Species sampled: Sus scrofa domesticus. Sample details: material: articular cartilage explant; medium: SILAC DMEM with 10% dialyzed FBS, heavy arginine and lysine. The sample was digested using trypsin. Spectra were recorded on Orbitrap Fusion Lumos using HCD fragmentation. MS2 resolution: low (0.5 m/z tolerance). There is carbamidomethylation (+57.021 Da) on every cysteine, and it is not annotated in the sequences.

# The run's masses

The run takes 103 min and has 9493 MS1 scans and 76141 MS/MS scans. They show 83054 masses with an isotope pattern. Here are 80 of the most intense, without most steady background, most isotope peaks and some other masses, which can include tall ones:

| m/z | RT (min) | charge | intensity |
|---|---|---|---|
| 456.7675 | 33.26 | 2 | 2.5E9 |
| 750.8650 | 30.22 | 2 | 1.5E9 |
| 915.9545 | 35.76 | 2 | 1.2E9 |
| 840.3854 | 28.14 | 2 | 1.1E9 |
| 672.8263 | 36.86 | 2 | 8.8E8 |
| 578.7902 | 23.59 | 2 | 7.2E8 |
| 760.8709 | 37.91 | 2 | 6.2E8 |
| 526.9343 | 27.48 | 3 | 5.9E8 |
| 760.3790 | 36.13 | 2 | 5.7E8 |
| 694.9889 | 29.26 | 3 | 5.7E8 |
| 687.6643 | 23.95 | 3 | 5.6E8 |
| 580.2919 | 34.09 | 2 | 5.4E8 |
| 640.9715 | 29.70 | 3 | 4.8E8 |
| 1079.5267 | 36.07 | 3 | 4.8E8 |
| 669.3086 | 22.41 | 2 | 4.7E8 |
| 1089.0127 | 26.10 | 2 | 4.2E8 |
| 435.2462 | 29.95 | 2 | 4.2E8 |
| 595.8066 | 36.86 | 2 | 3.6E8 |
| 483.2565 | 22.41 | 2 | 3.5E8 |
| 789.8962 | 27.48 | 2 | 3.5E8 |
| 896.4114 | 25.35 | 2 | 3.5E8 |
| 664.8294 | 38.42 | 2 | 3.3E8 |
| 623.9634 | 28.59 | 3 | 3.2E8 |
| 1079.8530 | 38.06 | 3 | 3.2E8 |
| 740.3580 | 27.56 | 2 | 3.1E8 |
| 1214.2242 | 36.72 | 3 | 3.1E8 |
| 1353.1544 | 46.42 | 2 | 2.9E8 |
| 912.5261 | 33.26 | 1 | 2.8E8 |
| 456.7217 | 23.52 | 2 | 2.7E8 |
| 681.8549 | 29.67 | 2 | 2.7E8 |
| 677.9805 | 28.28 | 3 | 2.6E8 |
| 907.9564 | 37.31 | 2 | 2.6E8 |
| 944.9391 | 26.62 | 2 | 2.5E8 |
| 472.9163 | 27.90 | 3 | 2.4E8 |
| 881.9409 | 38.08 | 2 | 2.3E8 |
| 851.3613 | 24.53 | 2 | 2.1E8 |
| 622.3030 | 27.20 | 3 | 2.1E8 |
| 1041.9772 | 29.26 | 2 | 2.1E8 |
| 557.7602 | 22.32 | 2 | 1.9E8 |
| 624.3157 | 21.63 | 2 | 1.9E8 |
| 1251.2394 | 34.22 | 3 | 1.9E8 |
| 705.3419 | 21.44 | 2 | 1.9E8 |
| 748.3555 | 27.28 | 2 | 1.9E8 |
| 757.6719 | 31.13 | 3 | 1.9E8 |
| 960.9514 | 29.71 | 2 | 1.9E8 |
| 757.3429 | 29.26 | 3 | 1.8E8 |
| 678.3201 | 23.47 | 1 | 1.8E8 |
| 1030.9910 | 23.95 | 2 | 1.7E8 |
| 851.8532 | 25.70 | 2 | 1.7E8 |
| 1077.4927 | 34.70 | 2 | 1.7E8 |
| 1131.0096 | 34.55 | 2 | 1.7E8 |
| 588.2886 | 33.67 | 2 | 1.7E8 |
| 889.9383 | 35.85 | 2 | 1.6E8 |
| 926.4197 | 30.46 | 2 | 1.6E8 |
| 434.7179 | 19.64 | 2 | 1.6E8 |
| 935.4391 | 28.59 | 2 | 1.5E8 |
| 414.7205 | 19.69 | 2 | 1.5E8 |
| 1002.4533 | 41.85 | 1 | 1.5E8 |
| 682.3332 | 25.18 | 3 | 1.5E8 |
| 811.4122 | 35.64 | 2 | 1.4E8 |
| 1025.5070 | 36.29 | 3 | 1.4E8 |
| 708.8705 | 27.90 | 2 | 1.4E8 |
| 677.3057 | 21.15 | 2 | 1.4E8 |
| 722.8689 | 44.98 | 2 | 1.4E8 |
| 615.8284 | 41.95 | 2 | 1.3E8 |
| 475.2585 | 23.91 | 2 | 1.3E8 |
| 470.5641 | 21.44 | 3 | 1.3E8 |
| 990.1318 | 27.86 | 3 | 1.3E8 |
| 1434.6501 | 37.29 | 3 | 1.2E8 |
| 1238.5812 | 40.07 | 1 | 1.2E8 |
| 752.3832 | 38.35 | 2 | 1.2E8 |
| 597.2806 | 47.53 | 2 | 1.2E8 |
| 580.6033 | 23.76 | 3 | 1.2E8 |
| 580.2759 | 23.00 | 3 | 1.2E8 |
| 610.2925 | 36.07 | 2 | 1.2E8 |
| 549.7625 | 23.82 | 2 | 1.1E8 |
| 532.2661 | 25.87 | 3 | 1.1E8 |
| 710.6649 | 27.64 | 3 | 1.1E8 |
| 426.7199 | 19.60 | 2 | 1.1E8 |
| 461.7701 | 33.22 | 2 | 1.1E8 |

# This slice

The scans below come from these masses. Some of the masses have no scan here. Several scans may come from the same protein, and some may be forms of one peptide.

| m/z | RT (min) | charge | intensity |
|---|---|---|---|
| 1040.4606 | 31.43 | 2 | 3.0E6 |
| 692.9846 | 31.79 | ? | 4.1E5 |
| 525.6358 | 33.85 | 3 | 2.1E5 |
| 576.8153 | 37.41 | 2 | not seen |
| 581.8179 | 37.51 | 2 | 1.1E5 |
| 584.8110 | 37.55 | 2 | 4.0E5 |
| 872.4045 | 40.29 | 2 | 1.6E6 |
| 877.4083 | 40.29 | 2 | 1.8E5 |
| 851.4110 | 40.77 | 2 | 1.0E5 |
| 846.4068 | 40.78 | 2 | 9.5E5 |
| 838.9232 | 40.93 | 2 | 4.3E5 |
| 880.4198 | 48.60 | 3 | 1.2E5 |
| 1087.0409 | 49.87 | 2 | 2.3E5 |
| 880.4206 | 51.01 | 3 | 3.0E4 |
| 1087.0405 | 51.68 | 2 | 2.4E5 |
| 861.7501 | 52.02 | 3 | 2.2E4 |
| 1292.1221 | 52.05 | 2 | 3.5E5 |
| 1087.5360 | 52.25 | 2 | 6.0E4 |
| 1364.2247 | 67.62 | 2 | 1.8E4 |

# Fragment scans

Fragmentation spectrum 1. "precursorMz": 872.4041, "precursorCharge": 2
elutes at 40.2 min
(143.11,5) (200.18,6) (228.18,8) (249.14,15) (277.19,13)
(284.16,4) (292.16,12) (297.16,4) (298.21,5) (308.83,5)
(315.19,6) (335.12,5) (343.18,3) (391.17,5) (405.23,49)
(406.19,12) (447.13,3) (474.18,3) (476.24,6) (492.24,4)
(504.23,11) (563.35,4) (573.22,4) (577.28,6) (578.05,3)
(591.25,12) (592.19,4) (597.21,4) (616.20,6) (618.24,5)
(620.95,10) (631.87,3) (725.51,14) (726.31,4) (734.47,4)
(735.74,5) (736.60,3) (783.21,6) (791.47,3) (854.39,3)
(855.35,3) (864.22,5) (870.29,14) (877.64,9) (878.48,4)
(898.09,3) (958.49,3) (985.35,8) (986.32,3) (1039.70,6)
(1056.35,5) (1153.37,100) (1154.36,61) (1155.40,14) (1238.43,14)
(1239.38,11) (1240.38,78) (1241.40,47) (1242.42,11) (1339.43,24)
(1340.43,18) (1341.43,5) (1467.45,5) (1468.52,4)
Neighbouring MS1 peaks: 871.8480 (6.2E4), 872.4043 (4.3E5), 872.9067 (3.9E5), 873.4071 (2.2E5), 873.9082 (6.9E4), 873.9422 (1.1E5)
Rank 1: LYQVSPADSGEYVCR (confidence 99%)
Fragment matches:
y10	1153.37
y11	1240.38
y10 13C	1154.36
b3	405.23
y11 13C	1241.40
y12	1339.43
y12 13C	1340.43
a2	249.14
y7	870.29
y13-H2O 2+	725.51
b2	277.19
b3 13C	406.19
b5	591.25
b4	504.23
y11 2+	620.95
y8	985.35
y10 2+	577.28
y6	783.21
a4	476.24
y9	1056.35
y13	1467.45
y2	335.12
b5 13C	592.19
y13 2+	734.47
y4	597.21
a5	563.35
y13 13C	1468.52
b5-H2O	573.22
y8 13C	986.32

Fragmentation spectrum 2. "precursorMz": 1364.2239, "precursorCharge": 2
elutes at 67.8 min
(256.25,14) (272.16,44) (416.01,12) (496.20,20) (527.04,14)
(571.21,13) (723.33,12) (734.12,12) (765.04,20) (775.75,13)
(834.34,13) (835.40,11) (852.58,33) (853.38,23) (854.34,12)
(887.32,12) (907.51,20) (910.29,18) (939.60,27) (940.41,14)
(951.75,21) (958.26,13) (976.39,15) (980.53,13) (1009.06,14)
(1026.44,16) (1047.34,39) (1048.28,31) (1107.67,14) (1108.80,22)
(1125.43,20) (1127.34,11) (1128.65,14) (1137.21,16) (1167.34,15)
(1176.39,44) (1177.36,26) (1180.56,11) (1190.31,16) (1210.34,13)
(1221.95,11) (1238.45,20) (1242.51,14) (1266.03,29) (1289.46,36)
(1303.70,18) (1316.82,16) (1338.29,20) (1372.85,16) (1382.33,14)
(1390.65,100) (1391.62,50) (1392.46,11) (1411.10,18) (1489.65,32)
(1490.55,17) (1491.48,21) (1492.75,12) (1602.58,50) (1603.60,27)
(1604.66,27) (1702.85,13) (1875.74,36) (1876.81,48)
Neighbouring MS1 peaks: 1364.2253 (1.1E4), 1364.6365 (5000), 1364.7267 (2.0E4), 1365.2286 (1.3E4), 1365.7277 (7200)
Rank 1: VVLGSGPLESSVLVTIEASDSGTGSIPR (confidence 99%)
Fragment matches:
y14	1390.65
y14 13C	1391.62
y16	1602.58
y19 13C	1876.81
y2	272.16
y12	1176.39
y11	1047.34
y13	1289.46
y19	1875.74
b9	852.58
y15	1489.65
y11 13C	1048.28
b10	939.60
y16 13C	1603.60
y12 13C	1177.36
b13	1238.45
b12	1125.43
y15 13C	1490.55
b11	1026.44
y10	976.39
b10 13C	940.41
b9-H2O	834.34
y10-H2O	958.26
b8	723.33

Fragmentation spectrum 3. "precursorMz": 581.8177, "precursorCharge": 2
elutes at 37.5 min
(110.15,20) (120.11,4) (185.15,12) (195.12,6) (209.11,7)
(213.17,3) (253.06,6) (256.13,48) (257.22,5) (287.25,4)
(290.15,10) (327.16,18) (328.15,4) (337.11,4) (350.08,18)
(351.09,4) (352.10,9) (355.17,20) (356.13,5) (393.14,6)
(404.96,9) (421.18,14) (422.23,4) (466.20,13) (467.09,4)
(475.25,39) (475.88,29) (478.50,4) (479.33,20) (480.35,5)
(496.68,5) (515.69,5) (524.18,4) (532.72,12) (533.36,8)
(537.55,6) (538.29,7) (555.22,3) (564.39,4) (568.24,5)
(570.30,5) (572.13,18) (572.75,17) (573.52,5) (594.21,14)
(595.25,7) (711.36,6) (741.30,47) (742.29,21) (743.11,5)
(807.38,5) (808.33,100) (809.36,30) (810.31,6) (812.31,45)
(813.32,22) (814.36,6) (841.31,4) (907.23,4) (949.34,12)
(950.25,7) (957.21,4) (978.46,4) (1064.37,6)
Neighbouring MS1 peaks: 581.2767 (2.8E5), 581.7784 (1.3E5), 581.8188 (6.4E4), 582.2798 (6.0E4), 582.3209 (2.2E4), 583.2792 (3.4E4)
Rank 1: SPAVPGGAMPIR(+10) (confidence 98%)
Fragment matches:
y8	808.33
b3	256.13
y8 13C	809.36
b4	355.17
a4	327.16
precursor-H2O 2+	572.75
y1 or b2	185.15
y8 2+	404.96
y7	711.36
b4 13C	356.13
b4-H2O	337.11

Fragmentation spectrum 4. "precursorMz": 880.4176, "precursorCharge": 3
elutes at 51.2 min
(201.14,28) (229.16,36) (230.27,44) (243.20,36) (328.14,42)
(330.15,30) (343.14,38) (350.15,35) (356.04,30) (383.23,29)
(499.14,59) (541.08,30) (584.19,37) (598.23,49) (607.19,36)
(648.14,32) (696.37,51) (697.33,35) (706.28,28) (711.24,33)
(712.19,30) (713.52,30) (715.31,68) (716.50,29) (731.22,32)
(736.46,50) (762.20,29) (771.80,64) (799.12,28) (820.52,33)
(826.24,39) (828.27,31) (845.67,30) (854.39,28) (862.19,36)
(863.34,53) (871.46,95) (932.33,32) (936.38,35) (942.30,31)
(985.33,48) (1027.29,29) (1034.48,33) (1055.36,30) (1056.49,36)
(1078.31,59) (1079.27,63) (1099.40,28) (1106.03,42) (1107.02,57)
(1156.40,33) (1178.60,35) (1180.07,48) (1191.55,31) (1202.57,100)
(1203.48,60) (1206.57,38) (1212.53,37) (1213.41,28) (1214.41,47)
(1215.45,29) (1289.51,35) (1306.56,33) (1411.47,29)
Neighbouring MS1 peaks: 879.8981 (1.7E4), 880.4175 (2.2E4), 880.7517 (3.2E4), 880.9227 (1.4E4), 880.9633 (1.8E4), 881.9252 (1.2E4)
Rank 1: IESSSSHVAEGQTLDLNCLVSGQAH (confidence 99%)
Fragment matches:
y8 or y16 2+	871.46
b15 2+	771.80
y5	499.14
y6	598.23
y9	985.33
b12	1212.53
b2	243.20
b12 2+ or y11 2+	607.19
y7	711.24
b16 2+	828.27
b3	330.15
b15-H2O 2+	762.20
b10	1027.29
y8-NH3	854.39

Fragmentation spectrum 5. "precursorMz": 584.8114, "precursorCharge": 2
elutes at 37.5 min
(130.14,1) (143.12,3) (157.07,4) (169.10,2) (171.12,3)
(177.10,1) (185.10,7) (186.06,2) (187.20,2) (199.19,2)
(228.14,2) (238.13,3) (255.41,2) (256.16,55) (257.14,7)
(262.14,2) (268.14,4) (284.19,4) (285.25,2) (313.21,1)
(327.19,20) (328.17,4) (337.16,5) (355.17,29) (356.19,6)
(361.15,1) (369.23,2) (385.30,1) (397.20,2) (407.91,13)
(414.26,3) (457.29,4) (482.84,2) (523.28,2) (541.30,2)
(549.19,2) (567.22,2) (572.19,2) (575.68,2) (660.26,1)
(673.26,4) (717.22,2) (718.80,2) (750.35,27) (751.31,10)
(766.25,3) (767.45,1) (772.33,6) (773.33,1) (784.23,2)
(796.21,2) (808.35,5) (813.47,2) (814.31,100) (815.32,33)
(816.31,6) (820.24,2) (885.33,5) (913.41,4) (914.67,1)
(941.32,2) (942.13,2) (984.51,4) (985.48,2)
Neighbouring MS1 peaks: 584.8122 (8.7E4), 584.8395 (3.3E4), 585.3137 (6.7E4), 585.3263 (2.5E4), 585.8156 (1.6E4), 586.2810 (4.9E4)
Against scan 3, this peptide measures about 5.99 Da heavier. Shared peaks include scan 3's b3 and b4. Shifted by that mass, divided by the ion's charge: scan 3's y8 to 814.31, y8 2+ to 407.91.
Rank 1: SPAVPGGAM(ox)PIR (confidence 99%)
Fragment matches:
y8	814.31
b3	256.16
y8 13C	815.32
b4	355.17
a4	327.19
y8 2+	407.91
b2	185.10
b4 13C	356.19
b4-H2O	337.16
y9 2+	457.29
y9	913.41
y10	984.51
b3-H2O	238.13
b9-H2O	766.25
b9	784.23
y10 13C	985.48
b9-H2O 13C	767.45

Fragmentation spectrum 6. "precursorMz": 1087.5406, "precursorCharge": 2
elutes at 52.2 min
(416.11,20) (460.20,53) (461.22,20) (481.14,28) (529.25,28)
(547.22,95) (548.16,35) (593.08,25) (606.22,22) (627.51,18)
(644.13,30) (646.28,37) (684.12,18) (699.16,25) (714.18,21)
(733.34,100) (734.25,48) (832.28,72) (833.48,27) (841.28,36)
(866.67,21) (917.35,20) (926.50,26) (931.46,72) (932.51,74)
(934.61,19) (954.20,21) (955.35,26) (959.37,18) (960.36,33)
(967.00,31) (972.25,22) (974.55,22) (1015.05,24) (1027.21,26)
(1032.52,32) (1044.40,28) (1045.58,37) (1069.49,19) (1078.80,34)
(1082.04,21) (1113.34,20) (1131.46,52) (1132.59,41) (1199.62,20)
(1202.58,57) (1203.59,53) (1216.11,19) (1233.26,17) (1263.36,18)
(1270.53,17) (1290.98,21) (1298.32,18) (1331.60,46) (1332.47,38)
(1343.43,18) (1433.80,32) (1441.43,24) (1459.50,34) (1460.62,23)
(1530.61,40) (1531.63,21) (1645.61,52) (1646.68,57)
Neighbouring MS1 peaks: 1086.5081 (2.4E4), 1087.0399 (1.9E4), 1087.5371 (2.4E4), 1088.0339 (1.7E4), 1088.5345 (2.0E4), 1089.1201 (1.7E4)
Rank 1: ANN(deam)NIDAQEASIVVSVSPSTR as its M+1 isotope (confidence 30%) / AN(deam)NNIDAQEASIVVSVSPSTR as its M+1 isotope (confidence 30%) / ANNN(deam)IDAQEASIVVSVSPSTR as its M+1 isotope (confidence 20%)
Fragment matches, assuming the first:
y7	733.34
y5	547.22
y9	931.46
y8	832.28
y12	1202.58
y16 13C	1646.68
y4	460.20
y12 13C	1203.59
y16	1645.61
y11	1131.46
y7 13C	734.25
y13	1331.60
y11 13C	1132.59
y15	1530.61
y13 13C	1332.47
y6	646.28
y5 13C	548.16
y14	1459.50
y5-H2O	529.25
y10	1044.40
y8 13C	833.48
y14 13C	1460.62
y15 13C	1531.63
b7	714.18
b9-NH3	954.20
y4 13C	461.22

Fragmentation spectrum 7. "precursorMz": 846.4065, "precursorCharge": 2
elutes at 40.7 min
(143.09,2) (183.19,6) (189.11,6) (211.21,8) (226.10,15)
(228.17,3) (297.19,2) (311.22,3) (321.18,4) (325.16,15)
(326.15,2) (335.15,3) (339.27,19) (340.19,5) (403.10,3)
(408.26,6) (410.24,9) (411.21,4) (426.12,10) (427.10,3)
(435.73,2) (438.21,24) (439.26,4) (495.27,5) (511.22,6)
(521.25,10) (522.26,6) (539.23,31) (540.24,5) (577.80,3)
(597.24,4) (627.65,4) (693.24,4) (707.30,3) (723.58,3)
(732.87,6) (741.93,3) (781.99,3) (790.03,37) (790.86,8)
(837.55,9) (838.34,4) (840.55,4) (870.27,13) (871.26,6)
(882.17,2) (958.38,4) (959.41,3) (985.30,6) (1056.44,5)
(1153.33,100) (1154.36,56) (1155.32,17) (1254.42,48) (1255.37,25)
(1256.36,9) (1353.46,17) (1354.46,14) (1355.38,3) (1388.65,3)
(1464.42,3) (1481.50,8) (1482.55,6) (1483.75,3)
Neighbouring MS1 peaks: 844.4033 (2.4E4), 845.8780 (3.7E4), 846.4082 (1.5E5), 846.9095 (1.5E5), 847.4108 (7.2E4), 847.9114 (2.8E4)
Rank 1: LPQVTPADSGEYVCR (confidence 99%)
Fragment matches:
y10	1153.33
y10 13C	1154.36
y11	1254.42
y14 2+	790.03
b5	539.23
y11 13C	1255.37
b4	438.21
b3	339.27
y12	1353.46
y12 13C	1354.46
y7	870.27
b5-H2O	521.25
a4	410.24
precursor-H2O 2+	837.55
y13	1481.50
y13 13C	1482.55
y8	985.30
a2	183.19
a5	511.22
y7 13C	871.26
b5 13C	540.24
y9	1056.44
y11 2+	627.65
b3-H2O	321.18
b4 13C	439.26
y4	597.24
a3	311.22
y2	335.15
b7	707.30
y7 2+	435.73

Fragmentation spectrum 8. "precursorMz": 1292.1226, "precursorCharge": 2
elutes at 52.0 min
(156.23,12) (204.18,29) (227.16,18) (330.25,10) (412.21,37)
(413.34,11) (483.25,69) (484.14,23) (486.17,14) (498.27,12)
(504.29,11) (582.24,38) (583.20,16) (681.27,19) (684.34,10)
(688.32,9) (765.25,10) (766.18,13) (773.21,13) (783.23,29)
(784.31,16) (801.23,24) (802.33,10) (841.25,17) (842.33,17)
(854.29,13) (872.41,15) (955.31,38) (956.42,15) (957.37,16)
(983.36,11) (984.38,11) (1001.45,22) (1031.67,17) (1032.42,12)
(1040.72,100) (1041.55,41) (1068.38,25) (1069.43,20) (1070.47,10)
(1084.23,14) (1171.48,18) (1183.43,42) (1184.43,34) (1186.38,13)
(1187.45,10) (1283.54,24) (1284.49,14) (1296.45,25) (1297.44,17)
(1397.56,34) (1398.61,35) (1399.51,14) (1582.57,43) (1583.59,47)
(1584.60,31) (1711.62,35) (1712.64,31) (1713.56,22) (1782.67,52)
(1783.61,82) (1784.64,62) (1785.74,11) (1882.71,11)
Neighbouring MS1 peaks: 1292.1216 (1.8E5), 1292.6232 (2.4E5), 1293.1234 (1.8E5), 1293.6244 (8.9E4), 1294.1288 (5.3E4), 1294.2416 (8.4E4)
Rank 1: IESSSPTVAEGQTLDLNCVVAGQAH (confidence 99%)
Fragment matches:
y20 2+	1040.72
y5	483.25
y17	1782.67
y15 13C	1583.59
y15	1582.57
y11	1183.43
y6	582.24
y9	955.31
y4	412.21
y13 13C	1398.61
y16	1711.62
y13	1397.56
y11 13C	1184.43
y16 13C	1712.64
b8-H2O	783.23
y10	1068.38
y12	1296.45
b8	801.23
y5 13C	484.14
b10	1001.45
y10 13C	1069.43
y7	681.27
y2	227.16
y8	841.25
y12 13C	1297.44
b8-H2O 13C	784.31
b9	872.41
y9 13C	956.42
y21 2+	1084.23
b5-H2O	486.17
b12	1186.38
a8	773.21
b9-H2O	854.29
y4 13C	413.34
b10-H2O	983.36
b5	504.29
b8 13C	802.33
b12 13C	1187.45
b3	330.25
b7-H2O	684.34

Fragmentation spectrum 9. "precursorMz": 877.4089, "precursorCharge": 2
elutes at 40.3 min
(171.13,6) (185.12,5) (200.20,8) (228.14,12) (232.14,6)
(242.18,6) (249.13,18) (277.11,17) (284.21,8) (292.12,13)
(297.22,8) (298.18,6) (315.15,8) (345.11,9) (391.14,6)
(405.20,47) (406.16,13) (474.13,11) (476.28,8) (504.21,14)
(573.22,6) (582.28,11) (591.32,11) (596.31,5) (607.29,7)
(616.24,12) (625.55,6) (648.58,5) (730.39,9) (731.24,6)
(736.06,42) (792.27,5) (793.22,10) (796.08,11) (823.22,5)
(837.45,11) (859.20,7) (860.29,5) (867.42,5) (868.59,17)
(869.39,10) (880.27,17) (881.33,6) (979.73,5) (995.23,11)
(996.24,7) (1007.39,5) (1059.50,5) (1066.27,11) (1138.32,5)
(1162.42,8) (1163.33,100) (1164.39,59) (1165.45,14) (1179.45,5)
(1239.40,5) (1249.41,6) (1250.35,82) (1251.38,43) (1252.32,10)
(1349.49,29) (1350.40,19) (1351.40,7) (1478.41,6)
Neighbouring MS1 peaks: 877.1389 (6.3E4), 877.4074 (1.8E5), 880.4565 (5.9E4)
Relative to scan 1, this peptide measures about 10.01 Da heavier. Recurring here: scan 1's b2, b3, b4 and b5. Shifted by that mass: scan 1's y2 to 345.11, y4 to 607.29, y6 to 793.22, y7 to 880.27, y8 to 995.23.
Rank 1: LYQVSPADSGEYVCR(+10) (confidence 99%)
Fragment matches:
y10	1163.33
y11	1250.35
y10 13C	1164.39
b3	405.20
y11 13C	1251.38
y5	736.06
y12	1349.49
y12 13C	1350.40
a2	249.13
y7	880.27
precursor-H2O 2+	868.59
b2	277.11
b4	504.21
b3 13C	406.16
y10 2+	582.28
y9	1066.27
b5	591.32
y8	995.23
y6	793.22
y13-H2O 2+	730.39
y2	345.11
a4	476.28
y4	607.29
y8 13C	996.24
y7 13C	881.33
b5-H2O	573.22
y1	185.12

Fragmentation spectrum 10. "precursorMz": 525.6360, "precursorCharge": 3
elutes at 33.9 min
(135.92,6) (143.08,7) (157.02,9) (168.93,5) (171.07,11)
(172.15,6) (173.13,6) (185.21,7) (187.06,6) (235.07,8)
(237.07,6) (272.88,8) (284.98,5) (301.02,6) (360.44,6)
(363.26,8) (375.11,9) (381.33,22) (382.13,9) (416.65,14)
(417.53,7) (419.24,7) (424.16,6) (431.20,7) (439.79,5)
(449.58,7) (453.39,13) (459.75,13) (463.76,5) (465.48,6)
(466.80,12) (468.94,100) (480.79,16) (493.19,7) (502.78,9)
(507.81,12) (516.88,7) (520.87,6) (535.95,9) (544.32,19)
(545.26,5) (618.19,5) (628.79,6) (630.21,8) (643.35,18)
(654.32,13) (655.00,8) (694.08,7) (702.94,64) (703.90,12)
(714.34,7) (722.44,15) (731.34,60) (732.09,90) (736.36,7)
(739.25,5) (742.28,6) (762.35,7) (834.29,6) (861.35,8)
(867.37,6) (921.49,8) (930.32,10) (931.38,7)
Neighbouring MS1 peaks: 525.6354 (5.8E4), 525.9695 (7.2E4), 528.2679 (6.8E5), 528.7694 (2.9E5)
Rank 1: LGPSR(+10)PQSVVYPVR(+10) (confidence 99%)
Fragment matches:
y12 3+	468.94
y12 2+	702.94
y13 2+	731.34
y3	381.33
y4	544.32
y5	643.35
y13-H2O 2+	722.44
y11 2+	654.32
b9 2+	466.80
b2	171.07
y3-H2O	363.26
y1	185.21
imm(Y)	135.92
y4 13C	545.26

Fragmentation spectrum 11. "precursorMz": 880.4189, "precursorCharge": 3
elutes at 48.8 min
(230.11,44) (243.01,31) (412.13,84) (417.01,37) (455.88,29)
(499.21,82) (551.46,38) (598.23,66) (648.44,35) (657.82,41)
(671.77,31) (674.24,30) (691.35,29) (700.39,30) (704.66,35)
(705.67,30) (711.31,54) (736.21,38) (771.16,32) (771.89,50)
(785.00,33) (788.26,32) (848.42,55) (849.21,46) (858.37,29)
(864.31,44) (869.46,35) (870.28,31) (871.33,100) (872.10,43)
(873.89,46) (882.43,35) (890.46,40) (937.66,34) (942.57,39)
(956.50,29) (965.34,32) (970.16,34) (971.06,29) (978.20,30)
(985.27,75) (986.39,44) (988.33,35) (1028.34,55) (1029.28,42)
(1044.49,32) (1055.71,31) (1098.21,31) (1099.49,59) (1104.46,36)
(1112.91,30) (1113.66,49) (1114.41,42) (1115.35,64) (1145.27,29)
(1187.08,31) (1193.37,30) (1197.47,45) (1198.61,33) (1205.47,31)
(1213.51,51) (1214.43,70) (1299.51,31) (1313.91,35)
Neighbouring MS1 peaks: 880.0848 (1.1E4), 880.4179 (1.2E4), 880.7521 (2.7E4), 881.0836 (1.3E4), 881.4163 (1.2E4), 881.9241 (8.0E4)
Same precursor as scan 4, but 2 min earlier. Recurring here: that scan's b2, y5, y6, y7 and y9.
Rank 1: IESSSSHVAEGQTLDLNCLVSGQAH (confidence 99%)
Fragment matches:
y8	871.33
y4	412.13
y5	499.21
y9	985.27
y6	598.23
y7	711.31
y11	1213.51
y9 13C	986.39
b21 2+	1114.41
b18 2+	965.34
b2	243.01

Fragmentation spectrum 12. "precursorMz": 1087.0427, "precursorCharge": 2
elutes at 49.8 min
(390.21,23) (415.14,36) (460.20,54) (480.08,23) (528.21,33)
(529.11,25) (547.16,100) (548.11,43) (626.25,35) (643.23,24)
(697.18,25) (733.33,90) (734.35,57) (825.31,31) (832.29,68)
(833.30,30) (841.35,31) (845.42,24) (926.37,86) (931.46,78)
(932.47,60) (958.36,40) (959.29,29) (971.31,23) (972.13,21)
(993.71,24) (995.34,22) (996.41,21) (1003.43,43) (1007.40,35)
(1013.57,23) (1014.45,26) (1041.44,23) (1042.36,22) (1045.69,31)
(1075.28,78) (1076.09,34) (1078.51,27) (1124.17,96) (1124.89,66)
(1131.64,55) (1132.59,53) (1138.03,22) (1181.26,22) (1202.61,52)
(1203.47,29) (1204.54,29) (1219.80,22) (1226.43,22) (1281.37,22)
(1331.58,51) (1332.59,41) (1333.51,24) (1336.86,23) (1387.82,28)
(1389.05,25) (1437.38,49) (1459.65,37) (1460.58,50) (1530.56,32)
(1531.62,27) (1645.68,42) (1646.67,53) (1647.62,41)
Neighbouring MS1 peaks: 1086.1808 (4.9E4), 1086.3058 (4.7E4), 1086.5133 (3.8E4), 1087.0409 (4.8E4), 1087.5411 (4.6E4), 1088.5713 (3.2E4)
Rank 1: AN(deam)NNIDAQEASIVVSVSPSTR (confidence 50%) / ANN(deam)NIDAQEASIVVSVSPSTR (confidence 30%) / ANNN(deam)IDAQEASIVVSVSPSTR (confidence 20%)
The fragments leave the site open.
Fragment matches, assuming the first:
y5	547.16
y7	733.33
y9	931.46
y8	832.29
y9 13C	932.47
y11	1131.64
y4	460.20
y16 13C	1646.67
y12	1202.61
y13	1331.58
y5 13C	548.11
y16	1645.68
y13 13C	1332.59
y14	1459.65
b4	415.14
b6-NH3	626.25
b5	528.21
y15	1530.56
b8-NH3	825.31
y8 13C	833.30
y12 13C	1203.47
y15 13C	1531.62
b7-NH3	697.18
b6	643.23
b9	971.31

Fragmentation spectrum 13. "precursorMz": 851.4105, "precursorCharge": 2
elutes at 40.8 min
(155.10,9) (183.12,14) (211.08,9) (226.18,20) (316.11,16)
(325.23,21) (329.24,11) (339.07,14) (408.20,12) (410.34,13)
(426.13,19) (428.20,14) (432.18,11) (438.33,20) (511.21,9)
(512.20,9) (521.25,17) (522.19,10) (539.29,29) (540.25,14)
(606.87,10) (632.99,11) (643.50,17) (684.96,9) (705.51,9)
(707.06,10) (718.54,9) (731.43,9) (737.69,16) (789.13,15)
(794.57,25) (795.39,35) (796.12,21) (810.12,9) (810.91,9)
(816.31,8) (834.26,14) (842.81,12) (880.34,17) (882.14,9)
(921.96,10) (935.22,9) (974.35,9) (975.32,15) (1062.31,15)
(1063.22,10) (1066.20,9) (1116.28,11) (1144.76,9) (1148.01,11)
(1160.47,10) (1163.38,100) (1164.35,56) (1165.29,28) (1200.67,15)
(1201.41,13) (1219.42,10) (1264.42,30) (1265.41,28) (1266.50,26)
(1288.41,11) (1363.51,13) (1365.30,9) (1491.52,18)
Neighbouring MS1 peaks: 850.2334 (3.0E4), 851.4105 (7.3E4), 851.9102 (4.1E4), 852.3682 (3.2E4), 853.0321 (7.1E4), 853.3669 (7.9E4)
Against scan 7, this peptide measures about 10.01 Da heavier. Shared peaks include that scan's b3, b4 and b5. Shifted by that mass, divided by the ion's charge: that scan's y7 to 880.34, y9 to 1066.20, y10 to 1163.38, y11 to 1264.42, y11 2+ to 632.99.
Rank 1: LPQVTPADSGEYVCR(+10) (confidence 99%)
Fragment matches:
y10	1163.38
y10 13C	1164.35
y11	1264.42
b5	539.29
y11 13C	1265.41
b4	438.33
y3-H2O	426.13
y13	1491.52
y7	880.34
b5-H2O	521.25
b3	339.07
b5 13C	540.25
a2	183.12
y12	1363.51
y11 2+	632.99
b2	211.08
a5	511.21
y9	1066.20

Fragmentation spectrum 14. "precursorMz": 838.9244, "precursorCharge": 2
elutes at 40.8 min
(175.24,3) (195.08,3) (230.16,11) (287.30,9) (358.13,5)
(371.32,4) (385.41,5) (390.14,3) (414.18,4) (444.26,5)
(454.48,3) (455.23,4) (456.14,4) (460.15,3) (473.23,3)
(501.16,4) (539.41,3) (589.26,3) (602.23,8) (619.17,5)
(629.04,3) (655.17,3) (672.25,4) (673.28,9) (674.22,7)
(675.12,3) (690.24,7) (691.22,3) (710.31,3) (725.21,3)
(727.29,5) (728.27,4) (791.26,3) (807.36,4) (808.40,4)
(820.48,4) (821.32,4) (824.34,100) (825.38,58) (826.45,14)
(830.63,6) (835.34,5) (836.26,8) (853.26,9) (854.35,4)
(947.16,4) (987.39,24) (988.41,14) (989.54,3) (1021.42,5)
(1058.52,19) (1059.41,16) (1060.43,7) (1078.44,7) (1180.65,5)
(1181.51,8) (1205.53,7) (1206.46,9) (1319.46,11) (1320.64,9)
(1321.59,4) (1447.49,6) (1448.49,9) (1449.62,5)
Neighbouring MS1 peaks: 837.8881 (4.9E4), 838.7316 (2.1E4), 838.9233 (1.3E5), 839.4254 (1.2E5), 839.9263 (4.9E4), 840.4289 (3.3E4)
Rank 1: TQGANFAYPPGSTPIR (confidence 99%)
Fragment matches:
y8	824.34
y8 13C	825.38
y9	987.39
y10	1058.52
y10 13C	1059.41
y9 13C	988.41
b2	230.16
y12	1319.46
b8	853.26
y12 13C	1320.64
b7-NH3	673.28
b8-NH3	836.26
b6-NH3	602.23
y11	1205.53
b7	690.24
y7	727.29
a5	444.26
b8-H2O	835.34
b4	358.13
b6	619.17
b5-NH3	455.23
y8-NH3	807.36
b8 13C	854.35
b7-H2O	672.25
y7-NH3	710.31
b7 13C	691.22

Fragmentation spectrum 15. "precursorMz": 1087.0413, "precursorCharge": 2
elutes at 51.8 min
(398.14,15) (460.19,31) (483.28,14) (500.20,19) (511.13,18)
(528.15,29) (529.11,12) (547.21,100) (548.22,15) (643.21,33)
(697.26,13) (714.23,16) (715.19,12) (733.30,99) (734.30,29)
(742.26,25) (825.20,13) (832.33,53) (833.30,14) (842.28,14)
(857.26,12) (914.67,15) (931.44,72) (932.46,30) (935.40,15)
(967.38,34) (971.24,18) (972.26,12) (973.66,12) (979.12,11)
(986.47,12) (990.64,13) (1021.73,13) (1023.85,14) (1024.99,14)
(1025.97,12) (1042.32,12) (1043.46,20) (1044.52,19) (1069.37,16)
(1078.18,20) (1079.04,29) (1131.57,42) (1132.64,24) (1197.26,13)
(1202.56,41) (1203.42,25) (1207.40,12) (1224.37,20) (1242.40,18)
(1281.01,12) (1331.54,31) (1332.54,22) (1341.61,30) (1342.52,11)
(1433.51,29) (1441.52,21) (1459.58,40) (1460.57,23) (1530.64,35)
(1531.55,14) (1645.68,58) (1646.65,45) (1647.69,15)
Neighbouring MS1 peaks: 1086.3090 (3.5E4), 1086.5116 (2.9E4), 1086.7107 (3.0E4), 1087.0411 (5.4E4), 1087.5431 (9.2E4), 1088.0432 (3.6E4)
Rank 1: AN(deam)NNIDAQEASIVVSVSPSTR (confidence 50%) / ANN(deam)NIDAQEASIVVSVSPSTR (confidence 35%) / ANNN(deam)IDAQEASIVVSVSPSTR (confidence 10%)
The fragments leave the site open.
Fragment matches, assuming the first:
y5	547.21
y7	733.30
y9	931.44
y16	1645.68
y8	832.33
y16 13C	1646.65
y11	1131.57
y12	1202.56
y14	1459.58
y15	1530.64
b6	643.21
y4	460.19
y13	1331.54
y9 13C	932.46
b13	1341.61
b5	528.15
y7 13C	734.30
y12 13C	1203.42
y11 13C	1132.64
y14 13C	1460.57
y13 13C	1332.54
precursor-H2O 2+	1078.18
b12-H2O	1224.37
a5	500.20
y10	1044.52
b9	971.24
b5-NH3	511.13
b12	1242.40
b7	714.23
y5 13C	548.22
b4-NH3	398.14
y8 13C	833.30
b8	842.28
y15 13C	1531.55
b7-NH3	697.26
b8-NH3	825.20
b5 13C	529.11
b9 13C	972.26
b10	1042.32
b13 13C	1342.52

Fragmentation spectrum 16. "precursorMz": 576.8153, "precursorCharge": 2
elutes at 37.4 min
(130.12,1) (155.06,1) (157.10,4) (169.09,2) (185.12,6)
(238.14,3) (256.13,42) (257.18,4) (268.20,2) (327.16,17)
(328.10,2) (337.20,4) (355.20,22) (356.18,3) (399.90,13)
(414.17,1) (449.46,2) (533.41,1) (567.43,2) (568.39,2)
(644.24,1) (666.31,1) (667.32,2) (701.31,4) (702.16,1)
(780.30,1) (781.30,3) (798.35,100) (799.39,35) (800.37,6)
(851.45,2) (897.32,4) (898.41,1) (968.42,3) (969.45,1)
Compared with scan 3, the neutral mass is about 10.00 Da lighter. The peaks in common include scan 3's b3 and b4. Moved by the same mass, divided by the ion's charge: that scan's y7 to 701.31, y8 to 798.35, y8 2+ to 399.90.
Rank 1: SPAVPGGAMPIR (confidence 99%)
Fragment matches:
y8	798.35
b3	256.13
y8 13C	799.39
b4	355.20
a4	327.16
y8 2+	399.90
b2	185.12
y7	701.31
y9	897.32
b4-H2O	337.20
b4 13C	356.18
y10	968.42
y8-NH3	781.30
b3-H2O	238.14
y7 13C	702.16
y10 13C	969.45
y9 13C	898.41

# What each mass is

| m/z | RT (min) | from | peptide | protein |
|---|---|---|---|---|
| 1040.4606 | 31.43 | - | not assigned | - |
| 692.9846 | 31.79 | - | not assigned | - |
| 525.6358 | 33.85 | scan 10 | LGPSR(+10)PQSVVYPVR(+10) | Basement membrane-specific heparan sulfate proteoglycan core protein (A0A481BCW8) |
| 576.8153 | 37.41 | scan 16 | SPAVPGGAMPIR | Basement membrane-specific heparan sulfate proteoglycan core protein (A0A481BCW8) |
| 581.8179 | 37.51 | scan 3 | SPAVPGGAMPIR(+10) | Basement membrane-specific heparan sulfate proteoglycan core protein (A0A481BCW8) |
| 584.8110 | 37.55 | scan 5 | SPAVPGGAM(ox)PIR | Basement membrane-specific heparan sulfate proteoglycan core protein (A0A481BCW8) |
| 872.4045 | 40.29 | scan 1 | LYQVSPADSGEYVCR | Basement membrane-specific heparan sulfate proteoglycan core protein (A0A481BCW8) |
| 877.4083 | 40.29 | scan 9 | LYQVSPADSGEYVCR(+10) | Basement membrane-specific heparan sulfate proteoglycan core protein (A0A481BCW8) |
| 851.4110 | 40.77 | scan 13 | LPQVTPADSGEYVCR(+10) | Basement membrane-specific heparan sulfate proteoglycan core protein (A0A481BCW8) |
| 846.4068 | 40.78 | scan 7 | LPQVTPADSGEYVCR | Basement membrane-specific heparan sulfate proteoglycan core protein (A0A481BCW8) |
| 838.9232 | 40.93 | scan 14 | TQGANFAYPPGSTPIR | Basement membrane-specific heparan sulfate proteoglycan core protein (A0A481BCW8) |
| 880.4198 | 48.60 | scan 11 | IESSSSHVAEGQTLDLNCLVSGQAH | Basement membrane-specific heparan sulfate proteoglycan core protein (A0A481BCW8) |
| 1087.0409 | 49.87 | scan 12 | AN(deam)NNIDAQEASIVVSVSPSTR (site uncertain) | Basement membrane-specific heparan sulfate proteoglycan core protein (A0A481BCW8) |
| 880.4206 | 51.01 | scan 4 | IESSSSHVAEGQTLDLNCLVSGQAH | Basement membrane-specific heparan sulfate proteoglycan core protein (A0A481BCW8) |
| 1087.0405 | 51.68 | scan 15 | AN(deam)NNIDAQEASIVVSVSPSTR (site uncertain) | Basement membrane-specific heparan sulfate proteoglycan core protein (A0A481BCW8) |
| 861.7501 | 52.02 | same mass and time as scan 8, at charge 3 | IESSSPTVAEGQTLDLNCVVAGQAH | Basement membrane-specific heparan sulfate proteoglycan core protein (A0A481BCW8) |
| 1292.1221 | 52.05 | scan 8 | IESSSPTVAEGQTLDLNCVVAGQAH | Basement membrane-specific heparan sulfate proteoglycan core protein (A0A481BCW8) |
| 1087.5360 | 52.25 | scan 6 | ANN(deam)NIDAQEASIVVSVSPSTR as its M+1 isotope (uncertain) | Basement membrane-specific heparan sulfate proteoglycan core protein (A0A481BCW8) |
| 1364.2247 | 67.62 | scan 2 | VVLGSGPLESSVLVTIEASDSGTGSIPR | Basement membrane-specific heparan sulfate proteoglycan core protein (A0A481BCW8) |

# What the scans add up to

- Scans 1, 2, 3, 4, 5, 6, 7, 8, 9, 10, 11, 12, 13, 14, 15 and 16: 9 peptides of Basement membrane-specific heparan sulfate proteoglycan core protein (A0A481BCW8). These scans cover residues 2229-2256, 2263-2287, 2342-2357, 2407-2421, 2454-2478, 2503-2517, 2537-2550 and 2711-2743 of its 4403 residues.